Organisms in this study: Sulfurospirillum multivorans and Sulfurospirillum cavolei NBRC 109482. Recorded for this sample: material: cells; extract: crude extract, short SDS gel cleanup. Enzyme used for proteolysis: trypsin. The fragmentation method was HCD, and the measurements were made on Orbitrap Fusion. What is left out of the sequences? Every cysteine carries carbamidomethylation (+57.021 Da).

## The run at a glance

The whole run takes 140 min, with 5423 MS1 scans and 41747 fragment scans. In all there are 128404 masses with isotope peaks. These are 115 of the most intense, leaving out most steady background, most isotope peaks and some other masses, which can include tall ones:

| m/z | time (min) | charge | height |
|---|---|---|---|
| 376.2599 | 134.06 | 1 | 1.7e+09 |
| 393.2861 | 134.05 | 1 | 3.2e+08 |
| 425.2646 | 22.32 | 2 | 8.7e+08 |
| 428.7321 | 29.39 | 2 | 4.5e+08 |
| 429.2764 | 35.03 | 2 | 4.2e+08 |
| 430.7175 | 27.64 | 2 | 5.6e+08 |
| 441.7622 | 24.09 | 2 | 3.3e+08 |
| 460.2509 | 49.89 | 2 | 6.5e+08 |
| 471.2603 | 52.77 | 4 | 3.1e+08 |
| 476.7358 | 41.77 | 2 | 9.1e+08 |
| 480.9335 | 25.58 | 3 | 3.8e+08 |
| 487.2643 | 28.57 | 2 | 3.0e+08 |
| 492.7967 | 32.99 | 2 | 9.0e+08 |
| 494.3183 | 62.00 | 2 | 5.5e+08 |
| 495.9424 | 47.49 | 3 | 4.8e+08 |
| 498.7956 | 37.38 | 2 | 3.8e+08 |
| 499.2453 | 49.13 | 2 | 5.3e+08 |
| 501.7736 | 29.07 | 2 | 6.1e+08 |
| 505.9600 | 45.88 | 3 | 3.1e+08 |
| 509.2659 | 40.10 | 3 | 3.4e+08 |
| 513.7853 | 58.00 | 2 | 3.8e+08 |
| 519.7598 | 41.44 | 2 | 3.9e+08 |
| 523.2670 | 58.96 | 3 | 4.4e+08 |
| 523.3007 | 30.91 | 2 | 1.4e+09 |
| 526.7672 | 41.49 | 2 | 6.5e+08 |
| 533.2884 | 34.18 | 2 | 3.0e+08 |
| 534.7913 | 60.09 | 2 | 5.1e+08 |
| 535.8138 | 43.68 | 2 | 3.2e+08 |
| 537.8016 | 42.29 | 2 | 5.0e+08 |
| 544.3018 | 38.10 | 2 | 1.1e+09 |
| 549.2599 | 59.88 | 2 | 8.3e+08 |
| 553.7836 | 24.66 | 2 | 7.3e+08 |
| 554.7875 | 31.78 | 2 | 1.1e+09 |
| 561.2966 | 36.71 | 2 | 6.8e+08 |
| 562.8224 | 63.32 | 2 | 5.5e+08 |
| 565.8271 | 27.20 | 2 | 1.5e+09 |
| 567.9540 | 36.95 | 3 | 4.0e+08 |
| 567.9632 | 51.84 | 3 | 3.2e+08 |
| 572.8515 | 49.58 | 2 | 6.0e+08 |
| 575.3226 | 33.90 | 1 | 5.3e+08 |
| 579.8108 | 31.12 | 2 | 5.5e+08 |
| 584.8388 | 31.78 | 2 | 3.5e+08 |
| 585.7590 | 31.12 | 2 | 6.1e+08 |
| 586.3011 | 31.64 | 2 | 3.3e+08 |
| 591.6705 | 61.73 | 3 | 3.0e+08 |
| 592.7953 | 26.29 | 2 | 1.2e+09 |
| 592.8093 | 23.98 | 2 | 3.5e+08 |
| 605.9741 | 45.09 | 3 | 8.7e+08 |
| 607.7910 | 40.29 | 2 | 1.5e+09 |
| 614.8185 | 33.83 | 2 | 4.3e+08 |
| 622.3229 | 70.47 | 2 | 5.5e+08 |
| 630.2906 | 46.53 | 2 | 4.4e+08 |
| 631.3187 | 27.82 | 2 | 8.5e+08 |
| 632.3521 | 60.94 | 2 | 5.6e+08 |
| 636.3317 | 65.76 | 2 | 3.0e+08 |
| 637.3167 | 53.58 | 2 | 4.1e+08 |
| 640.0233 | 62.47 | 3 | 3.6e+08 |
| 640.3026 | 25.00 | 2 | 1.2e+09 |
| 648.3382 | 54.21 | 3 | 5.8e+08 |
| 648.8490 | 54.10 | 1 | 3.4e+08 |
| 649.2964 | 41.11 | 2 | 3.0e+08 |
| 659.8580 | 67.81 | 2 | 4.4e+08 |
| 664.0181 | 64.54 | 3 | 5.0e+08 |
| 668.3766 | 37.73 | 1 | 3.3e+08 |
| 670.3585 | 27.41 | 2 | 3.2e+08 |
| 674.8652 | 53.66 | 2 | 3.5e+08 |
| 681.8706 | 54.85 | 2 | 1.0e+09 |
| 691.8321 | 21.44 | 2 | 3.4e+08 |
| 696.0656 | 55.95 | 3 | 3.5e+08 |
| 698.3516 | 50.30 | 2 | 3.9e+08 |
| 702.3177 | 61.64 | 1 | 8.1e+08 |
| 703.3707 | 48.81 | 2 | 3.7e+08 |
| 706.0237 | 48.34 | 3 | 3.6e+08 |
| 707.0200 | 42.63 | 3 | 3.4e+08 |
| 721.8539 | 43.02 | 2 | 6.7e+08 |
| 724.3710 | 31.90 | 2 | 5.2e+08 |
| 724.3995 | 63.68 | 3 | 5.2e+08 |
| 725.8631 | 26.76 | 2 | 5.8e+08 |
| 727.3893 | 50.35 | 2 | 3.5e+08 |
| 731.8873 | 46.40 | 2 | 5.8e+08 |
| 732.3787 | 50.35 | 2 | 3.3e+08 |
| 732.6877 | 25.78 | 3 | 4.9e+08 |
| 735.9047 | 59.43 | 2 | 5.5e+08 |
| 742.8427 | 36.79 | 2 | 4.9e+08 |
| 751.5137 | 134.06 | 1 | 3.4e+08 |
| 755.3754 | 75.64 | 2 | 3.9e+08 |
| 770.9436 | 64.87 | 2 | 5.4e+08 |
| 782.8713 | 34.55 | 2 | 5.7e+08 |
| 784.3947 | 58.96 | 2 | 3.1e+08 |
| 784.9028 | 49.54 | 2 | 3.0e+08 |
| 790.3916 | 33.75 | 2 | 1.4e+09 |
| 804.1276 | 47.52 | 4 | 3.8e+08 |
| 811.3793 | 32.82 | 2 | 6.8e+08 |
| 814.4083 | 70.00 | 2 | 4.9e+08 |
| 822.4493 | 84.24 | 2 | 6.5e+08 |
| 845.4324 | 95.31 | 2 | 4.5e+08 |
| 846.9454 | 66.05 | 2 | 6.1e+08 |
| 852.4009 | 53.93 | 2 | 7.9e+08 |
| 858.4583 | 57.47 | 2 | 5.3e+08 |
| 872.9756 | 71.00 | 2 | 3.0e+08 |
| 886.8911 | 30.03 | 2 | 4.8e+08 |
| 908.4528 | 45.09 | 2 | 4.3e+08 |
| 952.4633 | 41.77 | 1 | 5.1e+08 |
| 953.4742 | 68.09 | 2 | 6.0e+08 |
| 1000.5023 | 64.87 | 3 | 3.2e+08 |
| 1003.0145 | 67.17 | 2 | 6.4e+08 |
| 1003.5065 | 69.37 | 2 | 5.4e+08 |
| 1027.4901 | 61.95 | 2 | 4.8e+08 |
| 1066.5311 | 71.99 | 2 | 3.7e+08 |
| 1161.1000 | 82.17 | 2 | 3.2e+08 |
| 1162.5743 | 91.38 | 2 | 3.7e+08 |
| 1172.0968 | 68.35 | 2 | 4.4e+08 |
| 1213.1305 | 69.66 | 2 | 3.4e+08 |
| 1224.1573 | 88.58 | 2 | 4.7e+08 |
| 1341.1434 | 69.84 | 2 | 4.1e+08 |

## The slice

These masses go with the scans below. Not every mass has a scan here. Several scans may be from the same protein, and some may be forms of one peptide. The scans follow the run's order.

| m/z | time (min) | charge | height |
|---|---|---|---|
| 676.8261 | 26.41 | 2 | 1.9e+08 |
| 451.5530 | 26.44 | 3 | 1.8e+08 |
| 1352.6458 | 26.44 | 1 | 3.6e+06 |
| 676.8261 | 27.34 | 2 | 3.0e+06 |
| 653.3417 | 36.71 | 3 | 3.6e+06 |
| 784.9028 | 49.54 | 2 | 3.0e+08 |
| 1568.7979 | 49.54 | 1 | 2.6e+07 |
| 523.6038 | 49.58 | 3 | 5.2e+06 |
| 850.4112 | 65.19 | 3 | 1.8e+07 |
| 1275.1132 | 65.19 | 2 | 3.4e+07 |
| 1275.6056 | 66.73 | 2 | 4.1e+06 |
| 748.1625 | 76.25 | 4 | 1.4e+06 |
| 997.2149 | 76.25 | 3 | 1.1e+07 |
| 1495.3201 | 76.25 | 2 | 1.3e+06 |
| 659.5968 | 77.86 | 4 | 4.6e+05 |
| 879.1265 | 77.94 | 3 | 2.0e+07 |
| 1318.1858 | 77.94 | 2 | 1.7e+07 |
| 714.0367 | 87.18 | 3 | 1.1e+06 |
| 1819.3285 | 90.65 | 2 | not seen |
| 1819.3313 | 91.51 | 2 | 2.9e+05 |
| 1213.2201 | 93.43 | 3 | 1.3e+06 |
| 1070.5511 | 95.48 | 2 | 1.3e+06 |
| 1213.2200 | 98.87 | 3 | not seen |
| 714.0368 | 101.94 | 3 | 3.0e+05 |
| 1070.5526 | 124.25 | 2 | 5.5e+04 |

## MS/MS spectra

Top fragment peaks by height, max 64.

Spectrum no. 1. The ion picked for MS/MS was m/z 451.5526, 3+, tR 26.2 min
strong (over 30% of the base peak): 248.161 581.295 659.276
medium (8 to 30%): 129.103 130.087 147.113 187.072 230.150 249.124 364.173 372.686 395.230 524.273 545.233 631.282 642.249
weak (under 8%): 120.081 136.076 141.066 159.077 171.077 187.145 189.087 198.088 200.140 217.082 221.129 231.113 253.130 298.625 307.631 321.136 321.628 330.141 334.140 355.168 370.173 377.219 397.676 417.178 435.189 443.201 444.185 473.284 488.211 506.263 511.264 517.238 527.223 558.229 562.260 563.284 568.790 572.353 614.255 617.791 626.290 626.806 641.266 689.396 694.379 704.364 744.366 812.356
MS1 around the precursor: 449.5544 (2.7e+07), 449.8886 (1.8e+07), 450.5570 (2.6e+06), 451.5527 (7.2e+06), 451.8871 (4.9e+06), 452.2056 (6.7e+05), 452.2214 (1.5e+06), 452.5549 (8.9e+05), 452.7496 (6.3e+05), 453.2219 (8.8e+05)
Interpretation: TDRDGNIGEFTK (confidence 99%)
From: Outer membrane porin (SMUL_0636, A0AA86AJX8)
Explained peaks: 120.081 (immonium F); 129.103 (y1-H2O); 130.087 (y1-NH3); 147.113 (y1); 159.077 (internal GE-CO); 187.072 (internal GE); 189.087 (a2); 217.082 (b2); 221.129 (internal FT-CO); 230.150 (y2-H2O); 231.113 (internal FT-H2O); 248.161 (y2); 249.124 (internal FT); 321.136 (b6-H2O++); 321.628 (b6-NH3++); 330.141 (b6++); 334.140 (internal GEF); 377.219 (y3-H2O); 395.230 (y3); 435.189 (internal GEFT); 443.201 (internal RDGN); 444.185 (internal DRDG); 488.211 (b4); 506.263 (y4-H2O); 517.238 (a5); 524.273 (y4); 527.223 (b5-H2O); 545.233 (b5); 563.284 (y5-H2O); 568.790 (y10++); 581.295 (y5); 617.791 (y11-NH3++); 631.282 (a6); 641.266 (b6-H2O); 642.249 (b6-NH3); 659.276 (b6); 694.379 (y6); 812.356 (b8-NH3)

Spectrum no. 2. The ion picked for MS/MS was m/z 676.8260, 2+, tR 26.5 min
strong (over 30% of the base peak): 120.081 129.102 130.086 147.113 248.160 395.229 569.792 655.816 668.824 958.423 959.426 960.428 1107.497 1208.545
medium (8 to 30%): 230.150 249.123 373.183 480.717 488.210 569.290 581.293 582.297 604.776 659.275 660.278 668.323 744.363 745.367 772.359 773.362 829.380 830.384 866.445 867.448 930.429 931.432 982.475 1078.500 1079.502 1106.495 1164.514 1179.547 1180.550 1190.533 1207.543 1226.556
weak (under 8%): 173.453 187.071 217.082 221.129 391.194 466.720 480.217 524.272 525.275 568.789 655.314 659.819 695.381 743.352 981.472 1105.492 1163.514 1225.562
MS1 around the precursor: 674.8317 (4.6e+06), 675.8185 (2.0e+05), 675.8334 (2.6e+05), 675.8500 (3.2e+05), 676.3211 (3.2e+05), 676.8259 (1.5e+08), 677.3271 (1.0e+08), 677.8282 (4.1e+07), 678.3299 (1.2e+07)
Same neutral mass as scan 1, at another charge and at about the same time. Shared peaks include scan 1's b4, b6, y1, y2, y3, y4, y5 and y10++.
Interpretation: TDRDGNIGEFTK (confidence 99%)
From: Outer membrane porin (SMUL_0636, A0AA86AJX8)
Explained peaks: 120.081 (immonium F); 129.102 (y1-H2O); 130.086 (y1-NH3); 147.113 (y1); 217.082 (b2); 230.150 (y2-H2O); 248.160 (y2); 373.183 (b3); 395.229 (y3); 488.210 (b4); 524.272 (y4); 568.789 (y10++); 581.293 (y5); 659.275 (b6); 744.363 (a7); 772.359 (b7); 829.380 (b8); 930.429 (a9); 958.423 (b9); 1105.492 (b10)

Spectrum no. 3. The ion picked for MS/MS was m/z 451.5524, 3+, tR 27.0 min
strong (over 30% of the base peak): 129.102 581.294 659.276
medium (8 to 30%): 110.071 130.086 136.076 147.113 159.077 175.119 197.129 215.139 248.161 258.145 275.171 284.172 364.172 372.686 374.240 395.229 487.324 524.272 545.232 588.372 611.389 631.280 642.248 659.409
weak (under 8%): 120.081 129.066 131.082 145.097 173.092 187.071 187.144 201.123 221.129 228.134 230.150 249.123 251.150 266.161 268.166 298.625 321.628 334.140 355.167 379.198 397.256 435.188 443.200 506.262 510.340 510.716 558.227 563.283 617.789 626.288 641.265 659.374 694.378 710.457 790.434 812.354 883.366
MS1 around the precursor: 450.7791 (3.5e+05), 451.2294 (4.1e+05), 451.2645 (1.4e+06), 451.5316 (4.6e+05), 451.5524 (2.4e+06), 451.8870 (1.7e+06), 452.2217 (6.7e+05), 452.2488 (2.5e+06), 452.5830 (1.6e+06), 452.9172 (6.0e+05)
The same precursor as scan 1. The peaks in common include that scan's b5, b6, y1, y2, y3, y4, y5 and y6.
Interpretation: TDRDGNIGEFTK (confidence 99%)
From: Outer membrane porin (SMUL_0636, A0AA86AJX8)
Explained peaks: 120.081 (immonium F); 129.102 (y1-H2O); 130.086 (y1-NH3); 147.113 (y1); 187.071 (internal GE); 221.129 (internal FT-CO); 228.134 (internal NI); 230.150 (y2-H2O); 248.161 (y2); 249.123 (internal FT); 321.628 (b6-NH3++); 334.140 (internal GEF); 395.229 (y3); 435.188 (internal GEFT); 443.200 (internal RDGN); 506.262 (y4-H2O); 524.272 (y4); 545.232 (b5); 563.283 (y5-H2O); 581.294 (y5); 617.789 (y11-NH3++); 631.280 (a6); 641.265 (b6-H2O); 642.248 (b6-NH3); 659.276 (b6); 694.378 (y6); 812.354 (b8-NH3)
Likely co-fragmented peptide: TGTQQEVTLLHK (3+, m/z 452.25): 159.077 (b2); 284.172 (y2); 397.256 (y3); 510.340 (y4); 611.389 (y5); 710.457 (y6)

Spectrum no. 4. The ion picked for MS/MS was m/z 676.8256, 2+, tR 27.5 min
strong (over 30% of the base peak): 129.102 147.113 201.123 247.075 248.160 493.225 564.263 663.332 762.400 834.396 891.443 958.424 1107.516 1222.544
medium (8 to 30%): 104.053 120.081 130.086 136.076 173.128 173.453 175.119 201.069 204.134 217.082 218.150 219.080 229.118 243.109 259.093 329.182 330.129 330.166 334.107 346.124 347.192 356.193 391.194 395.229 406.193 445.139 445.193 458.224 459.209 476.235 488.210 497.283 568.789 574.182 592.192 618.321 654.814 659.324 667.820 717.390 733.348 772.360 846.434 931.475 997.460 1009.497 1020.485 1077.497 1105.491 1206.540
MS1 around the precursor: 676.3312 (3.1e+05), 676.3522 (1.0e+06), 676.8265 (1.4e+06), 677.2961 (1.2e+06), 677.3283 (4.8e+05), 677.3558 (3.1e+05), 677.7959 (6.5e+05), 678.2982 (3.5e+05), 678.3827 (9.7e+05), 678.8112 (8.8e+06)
Same neutral mass as scan 1, in a different charge state. Shared peaks include that scan's b2, b4, y1, y2, y3 and y10++.
Interpretation: TDRDGNIGEFTK (confidence 99%)
From: Outer membrane porin (SMUL_0636, A0AA86AJX8)
Explained peaks: 120.081 (immonium F); 129.102 (y1-H2O); 130.086 (y1-NH3); 147.113 (y1); 217.082 (b2); 248.160 (y2); 395.229 (y3); 488.210 (b4); 564.263 (y5-NH3); 568.789 (y10++); 667.820 (parent-H2O++); 772.360 (b7); 958.424 (b9); 1077.497 (a10); 1105.491 (b10); 1206.540 (b11)
Likely co-fragmented peptide: MDSEEVVASSDGK (2+, m/z 677.30): 204.134 (y2); 247.075 (b2); 334.107 (b3); 406.193 (y4); 493.225 (y5); 592.192 (b5); 663.332 (y7); 762.400 (y8); 891.443 (y9); 1020.485 (y10); 1107.516 (y11); 1222.544 (y12)

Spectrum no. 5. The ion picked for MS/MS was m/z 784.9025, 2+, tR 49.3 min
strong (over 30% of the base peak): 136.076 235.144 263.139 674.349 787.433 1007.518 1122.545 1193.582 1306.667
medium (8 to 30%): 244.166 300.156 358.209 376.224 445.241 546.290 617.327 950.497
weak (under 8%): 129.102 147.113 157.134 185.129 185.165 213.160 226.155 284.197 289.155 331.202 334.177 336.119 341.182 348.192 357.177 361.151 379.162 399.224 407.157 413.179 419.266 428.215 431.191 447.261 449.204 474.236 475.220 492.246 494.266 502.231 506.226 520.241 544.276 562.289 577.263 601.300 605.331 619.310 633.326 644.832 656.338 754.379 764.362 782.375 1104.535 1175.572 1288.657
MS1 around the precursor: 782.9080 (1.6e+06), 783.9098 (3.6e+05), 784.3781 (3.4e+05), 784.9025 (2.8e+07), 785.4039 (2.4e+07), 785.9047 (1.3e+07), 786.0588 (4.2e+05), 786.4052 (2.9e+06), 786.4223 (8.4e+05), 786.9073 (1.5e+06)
Interpretation: YVLADGYLGATSNPK (confidence 99%)
From: Outer membrane porin (SMUL_0636, A0AA86AJX8)
Explained peaks: 129.102 (y1-H2O); 136.076 (immonium Y); 147.113 (y1); 157.134 (internal LA-CO); 185.129 (internal LA); 185.165 (internal VL-CO); 213.160 (internal VL); 226.155 (y2-H2O); 235.144 (a2); 244.166 (y2); 263.139 (b2); 284.197 (internal VLA); 300.156 (internal LAD); 334.177 (internal GYL); 336.119 (internal DGY); 341.182 (y3-NH3); 357.177 (internal LADG); 358.209 (y3); 376.224 (b3); 399.224 (internal VLAD); 407.157 (internal ADGY); 419.266 (a4); 428.215 (y4-NH3); 445.241 (y4); 447.261 (b4); 449.204 (internal DGYL); 544.276 (b5-H2O); 546.290 (y5); 562.289 (b5); 601.300 (b6-H2O); 617.327 (y6); 619.310 (b6); 644.832 (y13-H2O++); 656.338 (y7-H2O); 674.349 (y7); 754.379 (a7); 764.362 (b7-H2O); 782.375 (b7); 787.433 (y8); 950.497 (y9); 1007.518 (y10); 1104.535 (y11-H2O); 1122.545 (y11); 1175.572 (y12-H2O); 1193.582 (y12); 1288.657 (y13-H2O); 1306.667 (y13)

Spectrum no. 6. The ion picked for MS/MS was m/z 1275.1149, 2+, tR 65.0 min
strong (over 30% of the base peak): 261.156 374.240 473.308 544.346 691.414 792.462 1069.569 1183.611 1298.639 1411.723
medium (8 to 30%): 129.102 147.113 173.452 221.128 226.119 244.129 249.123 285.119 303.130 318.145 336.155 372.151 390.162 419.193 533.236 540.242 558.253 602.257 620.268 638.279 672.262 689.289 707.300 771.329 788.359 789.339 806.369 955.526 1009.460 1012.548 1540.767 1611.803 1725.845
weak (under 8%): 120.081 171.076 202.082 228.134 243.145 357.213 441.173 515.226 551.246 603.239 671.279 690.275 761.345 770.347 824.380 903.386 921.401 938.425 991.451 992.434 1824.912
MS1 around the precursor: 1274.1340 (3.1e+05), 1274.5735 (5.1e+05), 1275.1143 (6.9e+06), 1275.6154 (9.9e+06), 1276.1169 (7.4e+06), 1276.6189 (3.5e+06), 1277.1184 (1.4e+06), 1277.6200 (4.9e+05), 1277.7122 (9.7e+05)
Interpretation: TFSTNSSVNAELDNGGYTFAVINK (confidence 99%)
From: Outer membrane porin (SMUL_0636, A0AA86AJX8)
Explained peaks: 120.081 (immonium F); 129.102 (y1-H2O); 147.113 (y1); 202.082 (internal NS); 221.128 (a2); 228.134 (internal IN); 243.145 (y2-H2O); 244.129 (y2-NH3); 249.123 (b2); 261.156 (y2); 285.119 (internal STN-H2O); 303.130 (internal STN); 318.145 (b3-H2O); 336.155 (b3); 357.213 (y3-NH3); 374.240 (y3); 390.162 (internal STNS); 419.193 (b4-H2O); 473.308 (y4); 533.236 (b5-H2O); 544.346 (y5); 551.246 (b5); 620.268 (b6-H2O); 638.279 (b6); 691.414 (y6); 707.300 (b7-H2O); 792.462 (y7); 806.369 (b8-H2O); 824.380 (b8); 921.401 (b9-NH3); 938.425 (b9); 955.526 (y8); 991.451 (b10-H2O); 992.434 (b10-NH3); 1009.460 (b10); 1012.548 (y9); 1069.569 (y10); 1183.611 (y11); 1298.639 (y12); 1411.723 (y13); 1540.767 (y14); 1611.803 (y15); 1725.845 (y16); 1824.912 (y17)

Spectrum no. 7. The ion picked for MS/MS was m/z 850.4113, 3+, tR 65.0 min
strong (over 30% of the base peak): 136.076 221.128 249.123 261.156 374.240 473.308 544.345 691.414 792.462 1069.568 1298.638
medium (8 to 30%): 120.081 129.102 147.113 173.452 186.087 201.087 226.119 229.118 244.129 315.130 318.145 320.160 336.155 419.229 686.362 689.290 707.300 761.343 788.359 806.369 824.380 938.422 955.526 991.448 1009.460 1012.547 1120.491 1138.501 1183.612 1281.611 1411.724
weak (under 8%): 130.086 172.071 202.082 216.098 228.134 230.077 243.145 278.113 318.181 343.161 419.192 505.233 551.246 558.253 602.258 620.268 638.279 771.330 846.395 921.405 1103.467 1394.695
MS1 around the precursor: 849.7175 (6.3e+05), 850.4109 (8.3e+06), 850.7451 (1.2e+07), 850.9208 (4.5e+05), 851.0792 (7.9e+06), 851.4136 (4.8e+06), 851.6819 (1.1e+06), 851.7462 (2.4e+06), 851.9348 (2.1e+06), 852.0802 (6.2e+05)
The same neutral mass as scan 6, in a different charge state and at about the same time. Recurring here: that scan's y6, y7, y8, y9, y10, y11, y12 and y13.
Interpretation: TFSTNSSVNAELDNGGYTFAVINK (confidence 99%)
From: Outer membrane porin (SMUL_0636, A0AA86AJX8)
Explained peaks: 120.081 (immonium F); 129.102 (y1-H2O); 130.086 (y1-NH3); 136.076 (immonium Y); 147.113 (y1); 172.071 (internal NG); 186.087 (internal NA); 201.087 (internal AE); 202.082 (internal NS); 216.098 (internal TN); 221.128 (a2); 228.134 (internal IN); 229.118 (internal LD); 230.077 (internal DN); 243.145 (y2-H2O); 244.129 (y2-NH3); 249.123 (b2); 261.156 (y2); 278.113 (internal GGY); 315.130 (internal NAE); 318.145 (b3-H2O); 318.181 (internal FAV); 320.160 (internal TFA); 336.155 (b3); 343.161 (internal LDN); 374.240 (y3); 419.192 (b4-H2O); 419.229 (internal TFAV); 473.308 (y4); 544.345 (y5); 551.246 (b5); 620.268 (b6-H2O); 638.279 (b6); 691.414 (y6); 707.300 (b7-H2O); 792.462 (y7); 806.369 (b8-H2O); 824.380 (b8); 938.422 (b9); 955.526 (y8); 991.448 (b10-H2O); 1009.460 (b10); 1012.547 (y9); 1069.568 (y10); 1120.491 (b11-H2O); 1138.501 (b11); 1183.612 (y11); 1281.611 (y12-NH3); 1298.638 (y12); 1394.695 (y13-NH3); 1411.724 (y13)

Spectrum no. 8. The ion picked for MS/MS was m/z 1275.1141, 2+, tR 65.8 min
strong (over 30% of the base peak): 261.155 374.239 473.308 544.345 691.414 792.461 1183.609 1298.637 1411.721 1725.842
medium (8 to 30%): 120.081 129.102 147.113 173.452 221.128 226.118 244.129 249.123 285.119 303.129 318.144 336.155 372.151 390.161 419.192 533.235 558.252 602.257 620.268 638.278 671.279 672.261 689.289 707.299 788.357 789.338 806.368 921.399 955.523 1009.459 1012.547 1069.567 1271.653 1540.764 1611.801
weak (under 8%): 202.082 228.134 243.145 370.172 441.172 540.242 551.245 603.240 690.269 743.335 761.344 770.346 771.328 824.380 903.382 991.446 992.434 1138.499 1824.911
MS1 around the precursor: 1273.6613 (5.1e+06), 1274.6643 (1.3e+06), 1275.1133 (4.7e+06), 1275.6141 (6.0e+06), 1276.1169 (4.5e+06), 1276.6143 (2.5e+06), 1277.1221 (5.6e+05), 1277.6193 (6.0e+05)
The same neutral mass as scan 7, at another charge. Shared peaks include scan 7's y6, y7, y8, y9, y10, y11, y12 and y13.
Interpretation: TFSTNSSVNAELDNGGYTFAVINK (confidence 99%)
From: Outer membrane porin (SMUL_0636, A0AA86AJX8)
Explained peaks: 120.081 (immonium F); 129.102 (y1-H2O); 147.113 (y1); 202.082 (internal NS); 221.128 (a2); 228.134 (internal IN); 243.145 (y2-H2O); 244.129 (y2-NH3); 249.123 (b2); 261.155 (y2); 285.119 (internal STN-H2O); 303.129 (internal STN); 318.144 (b3-H2O); 336.155 (b3); 374.239 (y3); 390.161 (internal STNS); 419.192 (b4-H2O); 473.308 (y4); 533.235 (b5-H2O); 544.345 (y5); 551.245 (b5); 620.268 (b6-H2O); 638.278 (b6); 691.414 (y6); 707.299 (b7-H2O); 792.461 (y7); 806.368 (b8-H2O); 824.380 (b8); 921.399 (b9-NH3); 955.523 (y8); 991.446 (b10-H2O); 992.434 (b10-NH3); 1009.459 (b10); 1012.547 (y9); 1069.567 (y10); 1138.499 (b11); 1183.609 (y11); 1298.637 (y12); 1411.721 (y13); 1540.764 (y14); 1611.801 (y15); 1725.842 (y16); 1824.911 (y17)

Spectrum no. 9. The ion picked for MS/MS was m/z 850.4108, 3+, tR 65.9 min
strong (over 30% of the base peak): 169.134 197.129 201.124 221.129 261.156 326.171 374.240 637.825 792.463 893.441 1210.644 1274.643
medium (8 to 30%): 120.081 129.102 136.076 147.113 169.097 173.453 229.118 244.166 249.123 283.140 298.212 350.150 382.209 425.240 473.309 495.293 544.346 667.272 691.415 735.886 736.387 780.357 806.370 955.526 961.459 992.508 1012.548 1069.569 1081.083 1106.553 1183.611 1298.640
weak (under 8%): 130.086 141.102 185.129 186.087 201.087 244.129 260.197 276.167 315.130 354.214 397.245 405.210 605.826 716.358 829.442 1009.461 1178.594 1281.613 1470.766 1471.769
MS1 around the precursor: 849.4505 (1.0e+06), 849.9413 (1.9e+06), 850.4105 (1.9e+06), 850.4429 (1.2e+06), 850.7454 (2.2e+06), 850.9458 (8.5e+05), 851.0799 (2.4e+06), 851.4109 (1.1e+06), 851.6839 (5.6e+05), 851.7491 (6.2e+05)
The same precursor as scan 7. Shared peaks include that scan's y5, y6, y7, y8, y9, y10, y11 and y12.
Interpretation: TFSTNSSVNAELDNGGYTFAVINK (confidence 99%)
From: Outer membrane porin (SMUL_0636, A0AA86AJX8)
Explained peaks: 120.081 (immonium F); 129.102 (y1-H2O); 130.086 (y1-NH3); 136.076 (immonium Y); 147.113 (y1); 221.129 (a2); 244.129 (y2-NH3); 249.123 (b2); 261.156 (y2); 315.130 (internal NAE); 374.240 (y3); 473.309 (y4); 544.346 (y5); 691.415 (y6); 792.463 (y7); 806.370 (b8-H2O); 955.526 (y8); 1009.461 (b10); 1012.548 (y9); 1069.569 (y10); 1183.611 (y11); 1281.613 (y12-NH3); 1298.640 (y12)
Likely co-fragmented peptide: DIPVPANVIIM(ox)DETR (2+, m/z 849.94): 229.118 (b2); 276.167 (y2); 326.171 (b3); 405.210 (y3); 425.240 (b4); 667.272 (y5); 780.357 (y6); 893.441 (y7); 992.508 (y8); 1106.553 (y9); 1274.643 (y11); 1470.766 (y13)

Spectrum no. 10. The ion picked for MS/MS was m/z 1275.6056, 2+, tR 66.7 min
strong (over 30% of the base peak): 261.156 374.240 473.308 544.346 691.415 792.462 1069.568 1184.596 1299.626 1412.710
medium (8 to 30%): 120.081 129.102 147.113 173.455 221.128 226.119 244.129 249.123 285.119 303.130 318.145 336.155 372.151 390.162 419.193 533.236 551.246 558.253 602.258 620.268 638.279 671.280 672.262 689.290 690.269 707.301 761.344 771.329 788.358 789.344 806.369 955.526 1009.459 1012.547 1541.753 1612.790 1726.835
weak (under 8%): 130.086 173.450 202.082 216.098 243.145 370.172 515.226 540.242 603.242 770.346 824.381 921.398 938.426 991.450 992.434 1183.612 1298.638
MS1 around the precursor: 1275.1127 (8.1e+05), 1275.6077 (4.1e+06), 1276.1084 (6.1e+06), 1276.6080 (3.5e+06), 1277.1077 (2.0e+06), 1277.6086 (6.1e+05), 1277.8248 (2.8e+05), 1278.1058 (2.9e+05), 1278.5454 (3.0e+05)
Compared with scan 6, the neutral mass is about 0.98 Da heavier. The peaks in common include that scan's y3, y4, y5, y6, y7, y8, y9 and y10. Moved by the same mass: scan 6's y11 to 1184.596, y12 to 1299.626, y13 to 1412.710, y14 to 1541.753, y15 to 1612.790.
Interpretation: TFSTNSSVNAELDN(deam)GGYTFAVINK (confidence 99%)
From: Outer membrane porin (SMUL_0636, A0AA86AJX8)
Explained peaks: 120.081 (immonium F); 129.102 (y1-H2O); 130.086 (y1-NH3); 147.113 (y1); 202.082 (internal NS); 216.098 (internal TN); 221.128 (a2); 243.145 (y2-H2O); 244.129 (y2-NH3); 249.123 (b2); 261.156 (y2); 285.119 (internal STN-H2O); 303.130 (internal STN); 318.145 (b3-H2O); 336.155 (b3); 374.240 (y3); 390.162 (internal STNS); 419.193 (b4-H2O); 473.308 (y4); 533.236 (b5-H2O); 544.346 (y5); 551.246 (b5); 620.268 (b6-H2O); 638.279 (b6); 691.415 (y6); 707.301 (b7-H2O); 792.462 (y7); 806.369 (b8-H2O); 824.381 (b8); 921.398 (b9-NH3); 938.426 (b9); 955.526 (y8); 991.450 (b10-H2O); 992.434 (b10-NH3); 1009.459 (b10); 1012.547 (y9); 1069.568 (y10); 1184.596 (y11); 1299.626 (y12); 1412.710 (y13); 1541.753 (y14); 1612.790 (y15); 1726.835 (y16)

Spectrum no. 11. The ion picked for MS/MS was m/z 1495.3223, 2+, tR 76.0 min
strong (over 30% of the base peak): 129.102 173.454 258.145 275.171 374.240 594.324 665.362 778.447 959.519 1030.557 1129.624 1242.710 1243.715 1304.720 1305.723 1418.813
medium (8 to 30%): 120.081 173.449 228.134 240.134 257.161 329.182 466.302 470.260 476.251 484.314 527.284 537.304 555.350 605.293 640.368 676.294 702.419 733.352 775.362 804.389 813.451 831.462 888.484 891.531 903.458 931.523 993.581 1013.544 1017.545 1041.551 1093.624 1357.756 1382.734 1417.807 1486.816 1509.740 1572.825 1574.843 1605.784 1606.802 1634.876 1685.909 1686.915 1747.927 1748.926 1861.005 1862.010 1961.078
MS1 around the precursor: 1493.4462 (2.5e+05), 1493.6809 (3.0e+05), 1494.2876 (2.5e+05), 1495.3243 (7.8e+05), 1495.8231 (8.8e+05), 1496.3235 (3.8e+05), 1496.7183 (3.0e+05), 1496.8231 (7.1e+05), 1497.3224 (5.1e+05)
Interpretation: IIKEAFEGAAVINTDLPNTTLIAGYVQK (confidence 99%)
From: Outer membrane porin (SMUL_0636, A0AA86AJX8)
Explained peaks: 120.081 (immonium F); 129.102 (y1-H2O); 228.134 (internal IN); 257.161 (y2-H2O); 258.145 (y2-NH3); 275.171 (y2); 329.182 (internal KEA); 374.240 (y3); 466.302 (b4-H2O); 476.251 (internal KEAF); 484.314 (b4); 527.284 (internal PNTTL); 537.304 (y4); 555.350 (b5); 594.324 (y5); 640.368 (internal PNTTLI); 665.362 (y6); 702.419 (b6); 778.447 (y7); 813.451 (b7-H2O); 831.462 (b7); 888.484 (b8); 891.531 (y8); 931.523 (a9); 959.519 (b9); 1030.557 (b10); 1041.551 (b20-NH3++); 1093.624 (y10); 1129.624 (b11); 1242.710 (b12); 1243.715 (b12 M+1); 1304.720 (y12); 1305.723 (y12 M+1); 1417.807 (y13); 1486.816 (parent-NH3++); 1572.825 (b15); 1685.909 (b16); 1747.927 (y16); 1748.926 (y16 M+1); 1861.005 (y17); 1862.010 (y17 M+1)

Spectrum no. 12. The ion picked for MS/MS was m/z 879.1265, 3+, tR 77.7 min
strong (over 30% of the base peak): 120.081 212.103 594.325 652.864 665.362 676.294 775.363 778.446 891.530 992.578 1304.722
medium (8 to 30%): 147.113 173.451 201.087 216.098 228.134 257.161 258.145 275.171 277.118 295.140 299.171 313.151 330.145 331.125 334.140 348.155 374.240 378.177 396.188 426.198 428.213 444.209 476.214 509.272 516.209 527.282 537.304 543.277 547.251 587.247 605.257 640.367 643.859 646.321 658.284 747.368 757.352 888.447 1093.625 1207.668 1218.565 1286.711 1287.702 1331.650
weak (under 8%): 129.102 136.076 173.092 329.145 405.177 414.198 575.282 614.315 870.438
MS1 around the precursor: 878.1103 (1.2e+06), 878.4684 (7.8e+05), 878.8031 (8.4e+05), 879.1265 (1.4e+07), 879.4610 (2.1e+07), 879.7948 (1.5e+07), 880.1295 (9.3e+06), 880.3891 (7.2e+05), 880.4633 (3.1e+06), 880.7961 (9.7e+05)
Relative to scan 11, this peptide measures about 354.27 Da lighter. Recurring here: scan 11's y3, y4, y5, y6, y7, y8, y10 and y12. Shifted by that mass: that scan's b6 to 348.155 (b3 here), b9 to 605.257 (b6 here), b10 to 676.294 (b7 here), b11 to 775.363 (b8 here), b12 to 888.447 (b9 here).
Interpretation: EAFEGAAVINTDLPNTTLIAGYVQK (confidence 99%)
From: Outer membrane porin (SMUL_0636, A0AA86AJX8)
Explained peaks: 120.081 (immonium F); 129.102 (y1-H2O); 136.076 (immonium Y); 147.113 (y1); 173.092 (a2); 201.087 (b2); 212.103 (internal PN); 216.098 (internal NT); 228.134 (internal IN); 257.161 (y2-H2O); 258.145 (y2-NH3); 275.171 (y2); 277.118 (internal FE); 295.140 (internal PNT-H2O); 299.171 (internal GAAV); 313.151 (internal PNT); 329.145 (internal EGAA); 330.145 (b3-H2O); 331.125 (internal NTD); 334.140 (internal FEG); 348.155 (b3); 374.240 (y3); 405.177 (internal AFEG); 414.198 (internal PNTT); 444.209 (internal INTD); 516.209 (b5-H2O); 527.282 (internal PNTTL); 537.304 (y4); 587.247 (b6-H2O); 594.325 (y5); 605.257 (b6); 640.367 (internal PNTTLI); 643.859 (y12-H2O++); 652.864 (y12++); 658.284 (b7-H2O); 665.362 (y6); 676.294 (b7); 747.368 (a8); 757.352 (b8-H2O); 775.363 (b8); 778.446 (y7); 870.438 (b9-H2O); 888.447 (b9); 891.530 (y8); 992.578 (y9); 1093.625 (y10); 1207.668 (y11); 1218.565 (b12); 1286.711 (y12-H2O); 1287.702 (y12-NH3); 1304.722 (y12); 1331.650 (b13)

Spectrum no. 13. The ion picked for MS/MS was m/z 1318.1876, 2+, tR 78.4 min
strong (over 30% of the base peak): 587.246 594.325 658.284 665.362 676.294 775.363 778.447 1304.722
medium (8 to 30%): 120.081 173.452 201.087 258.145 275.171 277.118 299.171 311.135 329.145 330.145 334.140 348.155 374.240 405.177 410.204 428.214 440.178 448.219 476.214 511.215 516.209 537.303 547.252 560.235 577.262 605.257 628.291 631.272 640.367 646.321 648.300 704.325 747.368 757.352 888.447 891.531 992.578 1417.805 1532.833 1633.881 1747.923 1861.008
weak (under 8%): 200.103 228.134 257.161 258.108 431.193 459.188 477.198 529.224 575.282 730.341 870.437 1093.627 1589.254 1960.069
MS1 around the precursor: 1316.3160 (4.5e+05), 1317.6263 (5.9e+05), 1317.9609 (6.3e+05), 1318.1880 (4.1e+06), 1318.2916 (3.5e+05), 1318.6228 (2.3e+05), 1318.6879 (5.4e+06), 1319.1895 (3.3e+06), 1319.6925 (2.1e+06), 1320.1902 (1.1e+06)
Same neutral mass as scan 12, at another charge. Recurring here: that scan's y4, y5, y6, y7, y8, y9, y10 and y12.
Interpretation: EAFEGAAVINTDLPNTTLIAGYVQK (confidence 99%)
From: Outer membrane porin (SMUL_0636, A0AA86AJX8)
Explained peaks: 120.081 (immonium F); 200.103 (internal GAA); 201.087 (b2); 228.134 (internal IN); 257.161 (y2-H2O); 258.108 (internal EGA); 258.145 (y2-NH3); 275.171 (y2); 277.118 (internal FE); 299.171 (internal GAAV); 329.145 (internal EGAA); 330.145 (b3-H2O); 334.140 (internal FEG); 348.155 (b3); 374.240 (y3); 405.177 (internal AFEG); 448.219 (internal GYVQ); 459.188 (b4-H2O); 477.198 (b4); 516.209 (b5-H2O); 537.303 (y4); 577.262 (a6); 587.246 (b6-H2O); 594.325 (y5); 605.257 (b6); 640.367 (internal PNTTLI); 648.300 (a7); 658.284 (b7-H2O); 665.362 (y6); 676.294 (b7); 747.368 (a8); 757.352 (b8-H2O); 775.363 (b8); 778.447 (y7); 870.437 (b9-H2O); 888.447 (b9); 891.531 (y8); 992.578 (y9); 1093.627 (y10); 1304.722 (y12); 1417.805 (y13); 1532.833 (y14); 1633.881 (y15); 1747.923 (y16); 1861.008 (y17); 1960.069 (y18)

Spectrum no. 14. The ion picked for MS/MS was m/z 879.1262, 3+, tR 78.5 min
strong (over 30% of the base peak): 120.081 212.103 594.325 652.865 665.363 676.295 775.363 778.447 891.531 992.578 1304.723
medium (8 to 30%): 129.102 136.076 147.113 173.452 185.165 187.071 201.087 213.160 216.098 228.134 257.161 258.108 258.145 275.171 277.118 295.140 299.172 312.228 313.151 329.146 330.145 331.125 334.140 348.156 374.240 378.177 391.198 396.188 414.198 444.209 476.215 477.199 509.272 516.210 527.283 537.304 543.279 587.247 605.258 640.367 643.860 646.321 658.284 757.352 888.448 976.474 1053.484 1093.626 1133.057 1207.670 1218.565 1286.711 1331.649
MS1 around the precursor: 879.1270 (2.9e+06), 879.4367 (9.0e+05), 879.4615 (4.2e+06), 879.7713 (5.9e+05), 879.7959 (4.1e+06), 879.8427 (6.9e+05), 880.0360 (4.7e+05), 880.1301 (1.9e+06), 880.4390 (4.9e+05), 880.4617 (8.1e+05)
Same precursor as scan 12. The peaks in common include that scan's y6, y7, y8, y9, y10, y11, y12 and y12++.
Interpretation: EAFEGAAVINTDLPNTTLIAGYVQK (confidence 99%)
From: Outer membrane porin (SMUL_0636, A0AA86AJX8)
Explained peaks: 120.081 (immonium F); 129.102 (y1-H2O); 136.076 (immonium Y); 147.113 (y1); 185.165 (internal VI-CO); 187.071 (internal EG); 201.087 (b2); 212.103 (internal PN); 213.160 (internal VI); 216.098 (internal NT); 228.134 (internal IN); 257.161 (y2-H2O); 258.108 (internal EGA); 258.145 (y2-NH3); 275.171 (y2); 277.118 (internal FE); 295.140 (internal PNT-H2O); 299.172 (internal GAAV); 313.151 (internal PNT); 329.146 (internal EGAA); 330.145 (b3-H2O); 331.125 (internal NTD); 334.140 (internal FEG); 348.156 (b3); 374.240 (y3); 391.198 (internal YVQ); 414.198 (internal PNTT); 444.209 (internal INTD); 477.199 (b4); 516.210 (b5-H2O); 527.283 (internal PNTTL); 537.304 (y4); 587.247 (b6-H2O); 594.325 (y5); 605.258 (b6); 640.367 (internal PNTTLI); 643.860 (y12-H2O++); 652.865 (y12++); 658.284 (b7-H2O); 665.363 (y6); 676.295 (b7); 757.352 (b8-H2O); 775.363 (b8); 778.447 (y7); 888.448 (b9); 891.531 (y8); 992.578 (y9); 1093.626 (y10); 1207.670 (y11); 1218.565 (b12); 1286.711 (y12-H2O); 1304.723 (y12); 1331.649 (b13)

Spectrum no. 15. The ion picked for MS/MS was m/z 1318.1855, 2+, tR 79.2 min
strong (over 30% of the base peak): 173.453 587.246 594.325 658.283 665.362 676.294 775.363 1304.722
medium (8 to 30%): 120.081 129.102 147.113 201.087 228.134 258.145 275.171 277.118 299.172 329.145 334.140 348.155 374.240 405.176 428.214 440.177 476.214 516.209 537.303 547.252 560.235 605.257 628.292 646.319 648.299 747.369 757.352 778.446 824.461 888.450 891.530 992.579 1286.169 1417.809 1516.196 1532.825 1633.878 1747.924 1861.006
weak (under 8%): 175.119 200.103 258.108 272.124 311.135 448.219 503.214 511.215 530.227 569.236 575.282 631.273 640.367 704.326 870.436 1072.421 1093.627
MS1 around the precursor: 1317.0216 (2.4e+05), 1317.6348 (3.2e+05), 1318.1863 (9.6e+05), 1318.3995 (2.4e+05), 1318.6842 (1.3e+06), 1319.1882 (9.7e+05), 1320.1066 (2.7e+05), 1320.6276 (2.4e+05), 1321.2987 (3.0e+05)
Same neutral mass as scan 14, in a different charge state. Recurring here: that scan's y4, y5, y6, y7, y8, y9, y10 and y12.
Interpretation: EAFEGAAVINTDLPNTTLIAGYVQK (confidence 99%)
From: Outer membrane porin (SMUL_0636, A0AA86AJX8)
Explained peaks: 120.081 (immonium F); 129.102 (y1-H2O); 147.113 (y1); 200.103 (internal GAA); 201.087 (b2); 228.134 (internal IN); 258.108 (internal EGA); 258.145 (y2-NH3); 275.171 (y2); 277.118 (internal FE); 299.172 (internal GAAV); 329.145 (internal EGAA); 334.140 (internal FEG); 348.155 (b3); 374.240 (y3); 405.176 (internal AFEG); 448.219 (internal GYVQ); 516.209 (b5-H2O); 537.303 (y4); 587.246 (b6-H2O); 594.325 (y5); 605.257 (b6); 640.367 (internal PNTTLI); 648.299 (a7); 658.283 (b7-H2O); 665.362 (y6); 676.294 (b7); 747.369 (a8); 757.352 (b8-H2O); 775.363 (b8); 778.446 (y7); 870.436 (b9-H2O); 888.450 (b9); 891.530 (y8); 992.579 (y9); 1093.627 (y10); 1304.722 (y12); 1417.809 (y13); 1532.825 (y14); 1633.878 (y15); 1747.924 (y16); 1861.006 (y17)

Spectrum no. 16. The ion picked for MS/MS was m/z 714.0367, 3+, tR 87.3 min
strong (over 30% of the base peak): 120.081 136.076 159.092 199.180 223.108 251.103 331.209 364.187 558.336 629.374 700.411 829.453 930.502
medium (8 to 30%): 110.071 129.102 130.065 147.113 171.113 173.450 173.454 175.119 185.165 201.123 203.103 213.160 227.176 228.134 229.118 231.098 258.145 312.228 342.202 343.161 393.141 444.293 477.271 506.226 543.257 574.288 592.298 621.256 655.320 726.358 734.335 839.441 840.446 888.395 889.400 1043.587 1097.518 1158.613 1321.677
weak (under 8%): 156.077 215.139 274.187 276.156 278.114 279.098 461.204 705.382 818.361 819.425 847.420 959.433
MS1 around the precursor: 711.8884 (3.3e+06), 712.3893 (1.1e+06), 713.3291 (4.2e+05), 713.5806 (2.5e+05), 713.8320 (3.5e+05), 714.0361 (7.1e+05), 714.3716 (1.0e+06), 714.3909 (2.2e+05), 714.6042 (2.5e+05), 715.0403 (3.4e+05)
Interpretation: SYLIDLNYDITEAANIGVR (confidence 99%)
From: Outer membrane porin (SMUL_0636, A0AA86AJX8)
Explained peaks: 136.076 (immonium Y); 171.113 (internal IG); 175.119 (y1); 199.180 (internal LI-CO); 201.123 (internal ID-CO); 203.103 (internal TE-CO); 215.139 (internal IT); 223.108 (a2); 227.176 (internal LI); 228.134 (internal LN); 229.118 (internal ID); 231.098 (internal TE); 251.103 (b2); 274.187 (y2); 278.114 (internal NY); 279.098 (internal YD); 331.209 (y3); 342.202 (internal LID); 343.161 (internal DLN); 364.187 (b3); 393.141 (internal NYD); 444.293 (y4); 477.271 (b4); 506.226 (internal DLNY); 558.336 (y5); 574.288 (b5-H2O); 592.298 (b5); 629.374 (y6); 700.411 (y7); 705.382 (b6); 819.425 (b7); 829.453 (y8); 930.502 (y9); 1043.587 (y10); 1097.518 (b9); 1158.613 (y11); 1321.677 (y12)

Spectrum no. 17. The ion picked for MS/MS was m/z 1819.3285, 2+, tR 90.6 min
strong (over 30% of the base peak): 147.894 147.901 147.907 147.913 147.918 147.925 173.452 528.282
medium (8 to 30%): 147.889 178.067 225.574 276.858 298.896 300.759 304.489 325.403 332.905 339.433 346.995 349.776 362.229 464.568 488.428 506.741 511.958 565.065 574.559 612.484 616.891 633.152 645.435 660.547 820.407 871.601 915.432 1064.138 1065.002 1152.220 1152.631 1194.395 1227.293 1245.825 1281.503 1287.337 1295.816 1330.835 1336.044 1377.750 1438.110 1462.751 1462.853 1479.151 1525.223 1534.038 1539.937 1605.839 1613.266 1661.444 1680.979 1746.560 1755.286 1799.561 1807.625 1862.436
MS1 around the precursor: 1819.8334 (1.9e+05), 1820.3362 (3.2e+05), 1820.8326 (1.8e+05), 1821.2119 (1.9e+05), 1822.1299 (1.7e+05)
Interpretation: VGEVGFTLGAQDYYNSFEDSTTADDSINLYAFK (confidence 60%); alternatively another sequence or form (confidence 40%)
From: Outer membrane porin (SMUL_0636, A0AA86AJX8), if the peptide is right
Explained peaks: 528.282 (y4)

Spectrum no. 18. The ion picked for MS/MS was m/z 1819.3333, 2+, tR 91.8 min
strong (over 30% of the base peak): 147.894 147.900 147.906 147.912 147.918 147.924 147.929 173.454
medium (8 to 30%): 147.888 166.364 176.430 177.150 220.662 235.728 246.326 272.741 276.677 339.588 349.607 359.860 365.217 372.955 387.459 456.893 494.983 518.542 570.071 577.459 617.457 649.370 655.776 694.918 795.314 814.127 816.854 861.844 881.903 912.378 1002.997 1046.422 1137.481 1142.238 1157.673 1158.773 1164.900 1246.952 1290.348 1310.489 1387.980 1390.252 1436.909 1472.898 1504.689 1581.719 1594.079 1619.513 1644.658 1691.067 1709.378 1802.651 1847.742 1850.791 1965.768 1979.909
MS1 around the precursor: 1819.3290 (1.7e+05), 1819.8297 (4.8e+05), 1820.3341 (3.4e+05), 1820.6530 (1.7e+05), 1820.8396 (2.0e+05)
Interpretation: VGEVGFTLGAQDYYNSFEDSTTADDSINLYAFK (confidence 60%); alternatively another sequence or form (confidence 40%)
From: Outer membrane porin (SMUL_0636, A0AA86AJX8), if the peptide is right
Explained peaks: 365.217 (y3)

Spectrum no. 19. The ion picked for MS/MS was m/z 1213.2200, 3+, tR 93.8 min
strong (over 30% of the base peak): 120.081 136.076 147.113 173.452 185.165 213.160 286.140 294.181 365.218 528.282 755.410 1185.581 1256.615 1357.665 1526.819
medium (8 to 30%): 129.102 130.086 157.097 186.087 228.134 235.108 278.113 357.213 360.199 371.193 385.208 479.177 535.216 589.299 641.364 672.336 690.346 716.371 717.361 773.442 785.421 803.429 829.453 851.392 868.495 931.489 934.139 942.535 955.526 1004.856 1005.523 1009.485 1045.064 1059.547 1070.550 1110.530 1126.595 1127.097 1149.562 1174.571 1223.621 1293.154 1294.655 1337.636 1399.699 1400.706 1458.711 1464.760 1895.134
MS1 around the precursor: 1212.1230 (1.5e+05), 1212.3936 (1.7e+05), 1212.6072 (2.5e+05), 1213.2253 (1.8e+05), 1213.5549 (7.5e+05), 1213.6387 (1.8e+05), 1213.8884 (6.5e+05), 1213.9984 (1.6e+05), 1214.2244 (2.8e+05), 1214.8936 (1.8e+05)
Interpretation: VGEVGFTLGAQDYYNSFEDSTTADDSINLYAFK (confidence 99%)
From: Outer membrane porin (SMUL_0636, A0AA86AJX8)
Explained peaks: 120.081 (immonium F); 129.102 (a2); 130.086 (y1-NH3); 136.076 (immonium Y); 147.113 (y1); 157.097 (b2); 228.134 (internal IN); 235.108 (internal SF); 278.113 (internal YN); 286.140 (b3); 294.181 (y2); 357.213 (a4); 365.218 (y3); 385.208 (b4); 479.177 (internal SFED); 528.282 (y4); 589.299 (b6); 641.364 (y5); 672.336 (b7-H2O); 690.346 (b7); 755.410 (y6); 785.421 (b8-H2O); 803.429 (b8); 868.495 (y7); 931.489 (b10); 955.526 (y8); 1059.547 (b11); 1070.550 (y9); 1174.571 (b12); 1185.581 (y10); 1256.615 (y11); 1337.636 (b13); 1357.665 (y12); 1458.711 (y13)

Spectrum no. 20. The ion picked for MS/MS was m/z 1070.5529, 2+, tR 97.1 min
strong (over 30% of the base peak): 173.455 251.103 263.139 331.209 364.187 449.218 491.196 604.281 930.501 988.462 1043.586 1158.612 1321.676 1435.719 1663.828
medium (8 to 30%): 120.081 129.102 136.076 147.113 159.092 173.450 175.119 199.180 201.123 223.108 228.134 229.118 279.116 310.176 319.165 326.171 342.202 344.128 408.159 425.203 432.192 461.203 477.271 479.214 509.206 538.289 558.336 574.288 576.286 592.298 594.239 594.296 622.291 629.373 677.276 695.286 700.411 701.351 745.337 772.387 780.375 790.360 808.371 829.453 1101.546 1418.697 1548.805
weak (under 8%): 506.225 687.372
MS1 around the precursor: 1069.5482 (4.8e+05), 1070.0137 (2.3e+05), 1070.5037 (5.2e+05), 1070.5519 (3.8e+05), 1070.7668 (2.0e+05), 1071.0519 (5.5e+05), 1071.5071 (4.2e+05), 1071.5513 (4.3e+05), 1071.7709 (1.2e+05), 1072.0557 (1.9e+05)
Same neutral mass as scan 16, at another charge, but 10 min later. The peaks in common include that scan's y5, y6, y7, y8, y9, y10, y11 and y12.
Interpretation: SYLIDLNYDITEAANIGVR (confidence 99%)
From: Outer membrane porin (SMUL_0636, A0AA86AJX8)
Explained peaks: 136.076 (immonium Y); 175.119 (y1); 201.123 (internal ID-CO); 223.108 (a2); 228.134 (internal LN); 229.118 (internal ID); 251.103 (b2); 331.209 (y3); 342.202 (internal LID); 364.187 (b3); 477.271 (b4); 506.225 (internal DLNY); 558.336 (y5); 574.288 (b5-H2O); 592.298 (b5); 629.373 (y6); 687.372 (b6-H2O); 700.411 (y7); 829.453 (y8); 930.501 (y9); 1043.586 (y10); 1158.612 (y11); 1321.676 (y12); 1418.697 (y13-NH3); 1435.719 (y13); 1548.805 (y14); 1663.828 (y15)

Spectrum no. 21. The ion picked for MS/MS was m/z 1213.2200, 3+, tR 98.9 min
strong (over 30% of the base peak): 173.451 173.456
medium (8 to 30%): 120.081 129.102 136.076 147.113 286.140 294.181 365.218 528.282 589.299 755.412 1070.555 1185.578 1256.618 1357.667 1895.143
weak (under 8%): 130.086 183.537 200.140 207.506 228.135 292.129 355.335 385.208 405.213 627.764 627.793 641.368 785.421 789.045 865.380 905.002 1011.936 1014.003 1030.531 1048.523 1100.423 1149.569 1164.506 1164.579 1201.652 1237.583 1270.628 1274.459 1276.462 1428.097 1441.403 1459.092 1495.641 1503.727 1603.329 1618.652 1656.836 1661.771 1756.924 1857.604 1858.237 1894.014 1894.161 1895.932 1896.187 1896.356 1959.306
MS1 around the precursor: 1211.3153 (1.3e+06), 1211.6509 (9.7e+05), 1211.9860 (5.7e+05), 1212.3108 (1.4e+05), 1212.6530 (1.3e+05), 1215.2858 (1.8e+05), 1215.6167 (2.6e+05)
Same precursor as scan 19, but 5 min later. Recurring here: that scan's y3, y4, y5, y6, y9, y10, y11 and y12.
Interpretation: VGEVGFTLGAQDYYNSFEDSTTADDSINLYAFK (confidence 90%)
From: Outer membrane porin (SMUL_0636, A0AA86AJX8)
Explained peaks: 120.081 (immonium F); 129.102 (a2); 130.086 (y1-NH3); 136.076 (immonium Y); 147.113 (y1); 286.140 (b3); 294.181 (y2); 365.218 (y3); 385.208 (b4); 405.213 (internal VGFT); 528.282 (y4); 589.299 (b6); 641.368 (y5); 755.412 (y6); 785.421 (b8-H2O); 1070.555 (y9); 1185.578 (y10); 1256.618 (y11); 1357.667 (y12)

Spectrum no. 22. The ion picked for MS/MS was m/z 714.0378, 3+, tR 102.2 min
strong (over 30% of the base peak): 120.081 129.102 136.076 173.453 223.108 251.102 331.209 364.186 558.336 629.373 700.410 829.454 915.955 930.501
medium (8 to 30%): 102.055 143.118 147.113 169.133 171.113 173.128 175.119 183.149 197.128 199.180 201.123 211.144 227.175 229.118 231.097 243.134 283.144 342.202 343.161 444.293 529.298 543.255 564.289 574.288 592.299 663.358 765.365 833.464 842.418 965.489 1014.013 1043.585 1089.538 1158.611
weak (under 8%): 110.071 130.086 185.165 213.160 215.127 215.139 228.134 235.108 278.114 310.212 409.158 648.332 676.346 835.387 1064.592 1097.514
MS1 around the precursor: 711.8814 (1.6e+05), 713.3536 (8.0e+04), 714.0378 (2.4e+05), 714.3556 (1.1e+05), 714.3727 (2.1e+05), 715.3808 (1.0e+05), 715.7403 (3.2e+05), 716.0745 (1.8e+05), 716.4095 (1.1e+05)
Same neutral mass as scan 20, in a different charge state, but 5 min later. Recurring here: that scan's y3, y5, y6, y7, y8, y9, y10 and y11.
Interpretation: SYLIDLNYDITEAANIGVR (confidence 99%)
From: Outer membrane porin (SMUL_0636, A0AA86AJX8)
Explained peaks: 102.055 (immonium E); 136.076 (immonium Y); 143.118 (internal IG-CO); 171.113 (internal IG); 175.119 (y1); 197.128 (internal IT-H2O); 199.180 (internal LI-CO); 201.123 (internal ID-CO); 215.139 (internal IT); 223.108 (a2); 227.175 (internal LI); 228.134 (internal LN); 229.118 (internal ID); 231.097 (internal TE); 251.102 (b2); 278.114 (internal NY); 331.209 (y3); 342.202 (internal LID); 343.161 (internal DLN); 364.186 (b3); 444.293 (y4); 558.336 (y5); 574.288 (b5-H2O); 592.299 (b5); 629.373 (y6); 700.410 (y7); 829.454 (y8); 930.501 (y9); 1043.585 (y10); 1097.514 (b9); 1158.611 (y11)

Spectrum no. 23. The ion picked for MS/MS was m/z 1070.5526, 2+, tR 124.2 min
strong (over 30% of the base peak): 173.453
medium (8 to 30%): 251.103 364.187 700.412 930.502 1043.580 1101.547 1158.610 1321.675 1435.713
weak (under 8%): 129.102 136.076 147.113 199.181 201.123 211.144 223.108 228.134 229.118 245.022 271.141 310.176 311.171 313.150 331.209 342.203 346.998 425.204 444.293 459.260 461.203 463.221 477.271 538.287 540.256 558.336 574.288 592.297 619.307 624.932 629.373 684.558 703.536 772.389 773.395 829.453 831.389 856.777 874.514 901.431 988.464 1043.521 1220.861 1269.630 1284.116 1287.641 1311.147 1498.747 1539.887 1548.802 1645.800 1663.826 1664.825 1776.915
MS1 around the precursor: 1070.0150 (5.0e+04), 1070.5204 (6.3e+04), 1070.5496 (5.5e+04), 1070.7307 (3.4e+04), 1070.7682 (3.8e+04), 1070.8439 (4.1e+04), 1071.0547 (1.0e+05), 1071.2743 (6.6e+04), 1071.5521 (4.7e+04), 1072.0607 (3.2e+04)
Same precursor as scan 20, but 27 min later. Shared peaks include scan 20's y8, y9, y10, y11, y12, y13, y14 and y15.
Interpretation: SYLIDLNYDITEAANIGVR (confidence 99%)
From: Outer membrane porin (SMUL_0636, A0AA86AJX8)
Explained peaks: 136.076 (immonium Y); 201.123 (internal ID-CO); 223.108 (a2); 228.134 (internal LN); 229.118 (internal ID); 251.103 (b2); 331.209 (y3); 342.203 (internal LID); 364.187 (b3); 444.293 (y4); 459.260 (b4-H2O); 477.271 (b4); 558.336 (y5); 574.288 (b5-H2O); 592.297 (b5); 629.373 (y6); 700.412 (y7); 829.453 (y8); 930.502 (y9); 1043.580 (y10); 1158.610 (y11); 1321.675 (y12); 1435.713 (y13); 1548.802 (y14); 1663.826 (y15); 1664.825 (y15 M+1); 1776.915 (y16)

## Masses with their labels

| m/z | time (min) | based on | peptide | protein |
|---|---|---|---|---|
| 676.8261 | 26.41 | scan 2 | TDRDGNIGEFTK | Outer membrane porin (A0AA86AJX8) |
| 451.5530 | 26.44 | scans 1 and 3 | TDRDGNIGEFTK | Outer membrane porin (A0AA86AJX8) |
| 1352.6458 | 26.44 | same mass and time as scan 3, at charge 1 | TDRDGNIGEFTK | Outer membrane porin (A0AA86AJX8) |
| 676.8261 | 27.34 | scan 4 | TDRDGNIGEFTK | Outer membrane porin (A0AA86AJX8) |
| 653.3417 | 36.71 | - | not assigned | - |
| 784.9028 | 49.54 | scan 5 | YVLADGYLGATSNPK | Outer membrane porin (A0AA86AJX8) |
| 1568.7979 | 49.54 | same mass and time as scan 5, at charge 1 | YVLADGYLGATSNPK | Outer membrane porin (A0AA86AJX8) |
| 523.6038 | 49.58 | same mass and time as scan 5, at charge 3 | YVLADGYLGATSNPK | Outer membrane porin (A0AA86AJX8) |
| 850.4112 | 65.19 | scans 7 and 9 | TFSTNSSVNAELDNGGYTFAVINK | Outer membrane porin (A0AA86AJX8) |
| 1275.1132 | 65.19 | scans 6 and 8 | TFSTNSSVNAELDNGGYTFAVINK | Outer membrane porin (A0AA86AJX8) |
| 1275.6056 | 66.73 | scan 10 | TFSTNSSVNAELDN(deam)GGYTFAVINK | Outer membrane porin (A0AA86AJX8) |
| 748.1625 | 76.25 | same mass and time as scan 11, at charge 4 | IIKEAFEGAAVINTDLPNTTLIAGYVQK | Outer membrane porin (A0AA86AJX8) |
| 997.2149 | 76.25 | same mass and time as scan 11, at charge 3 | IIKEAFEGAAVINTDLPNTTLIAGYVQK | Outer membrane porin (A0AA86AJX8) |
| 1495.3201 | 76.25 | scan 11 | IIKEAFEGAAVINTDLPNTTLIAGYVQK | Outer membrane porin (A0AA86AJX8) |
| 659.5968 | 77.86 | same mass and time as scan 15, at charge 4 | EAFEGAAVINTDLPNTTLIAGYVQK | Outer membrane porin (A0AA86AJX8) |
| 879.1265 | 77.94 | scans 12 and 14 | EAFEGAAVINTDLPNTTLIAGYVQK | Outer membrane porin (A0AA86AJX8) |
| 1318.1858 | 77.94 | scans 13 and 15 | EAFEGAAVINTDLPNTTLIAGYVQK | Outer membrane porin (A0AA86AJX8) |
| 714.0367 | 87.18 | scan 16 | SYLIDLNYDITEAANIGVR | Outer membrane porin (A0AA86AJX8) |
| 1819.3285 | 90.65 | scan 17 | VGEVGFTLGAQDYYNSFEDSTTADDSINLYAFK (uncertain) | Outer membrane porin (A0AA86AJX8), if the peptide is right |
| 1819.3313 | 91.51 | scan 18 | VGEVGFTLGAQDYYNSFEDSTTADDSINLYAFK (uncertain) | Outer membrane porin (A0AA86AJX8), if the peptide is right |
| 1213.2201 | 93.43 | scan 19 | VGEVGFTLGAQDYYNSFEDSTTADDSINLYAFK | Outer membrane porin (A0AA86AJX8) |
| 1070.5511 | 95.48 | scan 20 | SYLIDLNYDITEAANIGVR | Outer membrane porin (A0AA86AJX8) |
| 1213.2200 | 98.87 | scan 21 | VGEVGFTLGAQDYYNSFEDSTTADDSINLYAFK | Outer membrane porin (A0AA86AJX8) |
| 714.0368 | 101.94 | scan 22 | SYLIDLNYDITEAANIGVR | Outer membrane porin (A0AA86AJX8) |
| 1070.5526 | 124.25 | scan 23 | SYLIDLNYDITEAANIGVR | Outer membrane porin (A0AA86AJX8) |

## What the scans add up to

- Scans 1, 2, 3, 4, 5, 6, 7, 8, 9, 10, 11, 12, 13, 14, 15, 16, 19, 20, 21, 22 and 23: 7 peptides of Outer membrane porin (SMUL_0636, A0AA86AJX8). These scans cover residues 144-171, 176-211, 255-287 and 342-375 of its 428 residues. Scans 17 and 18 may belong here too.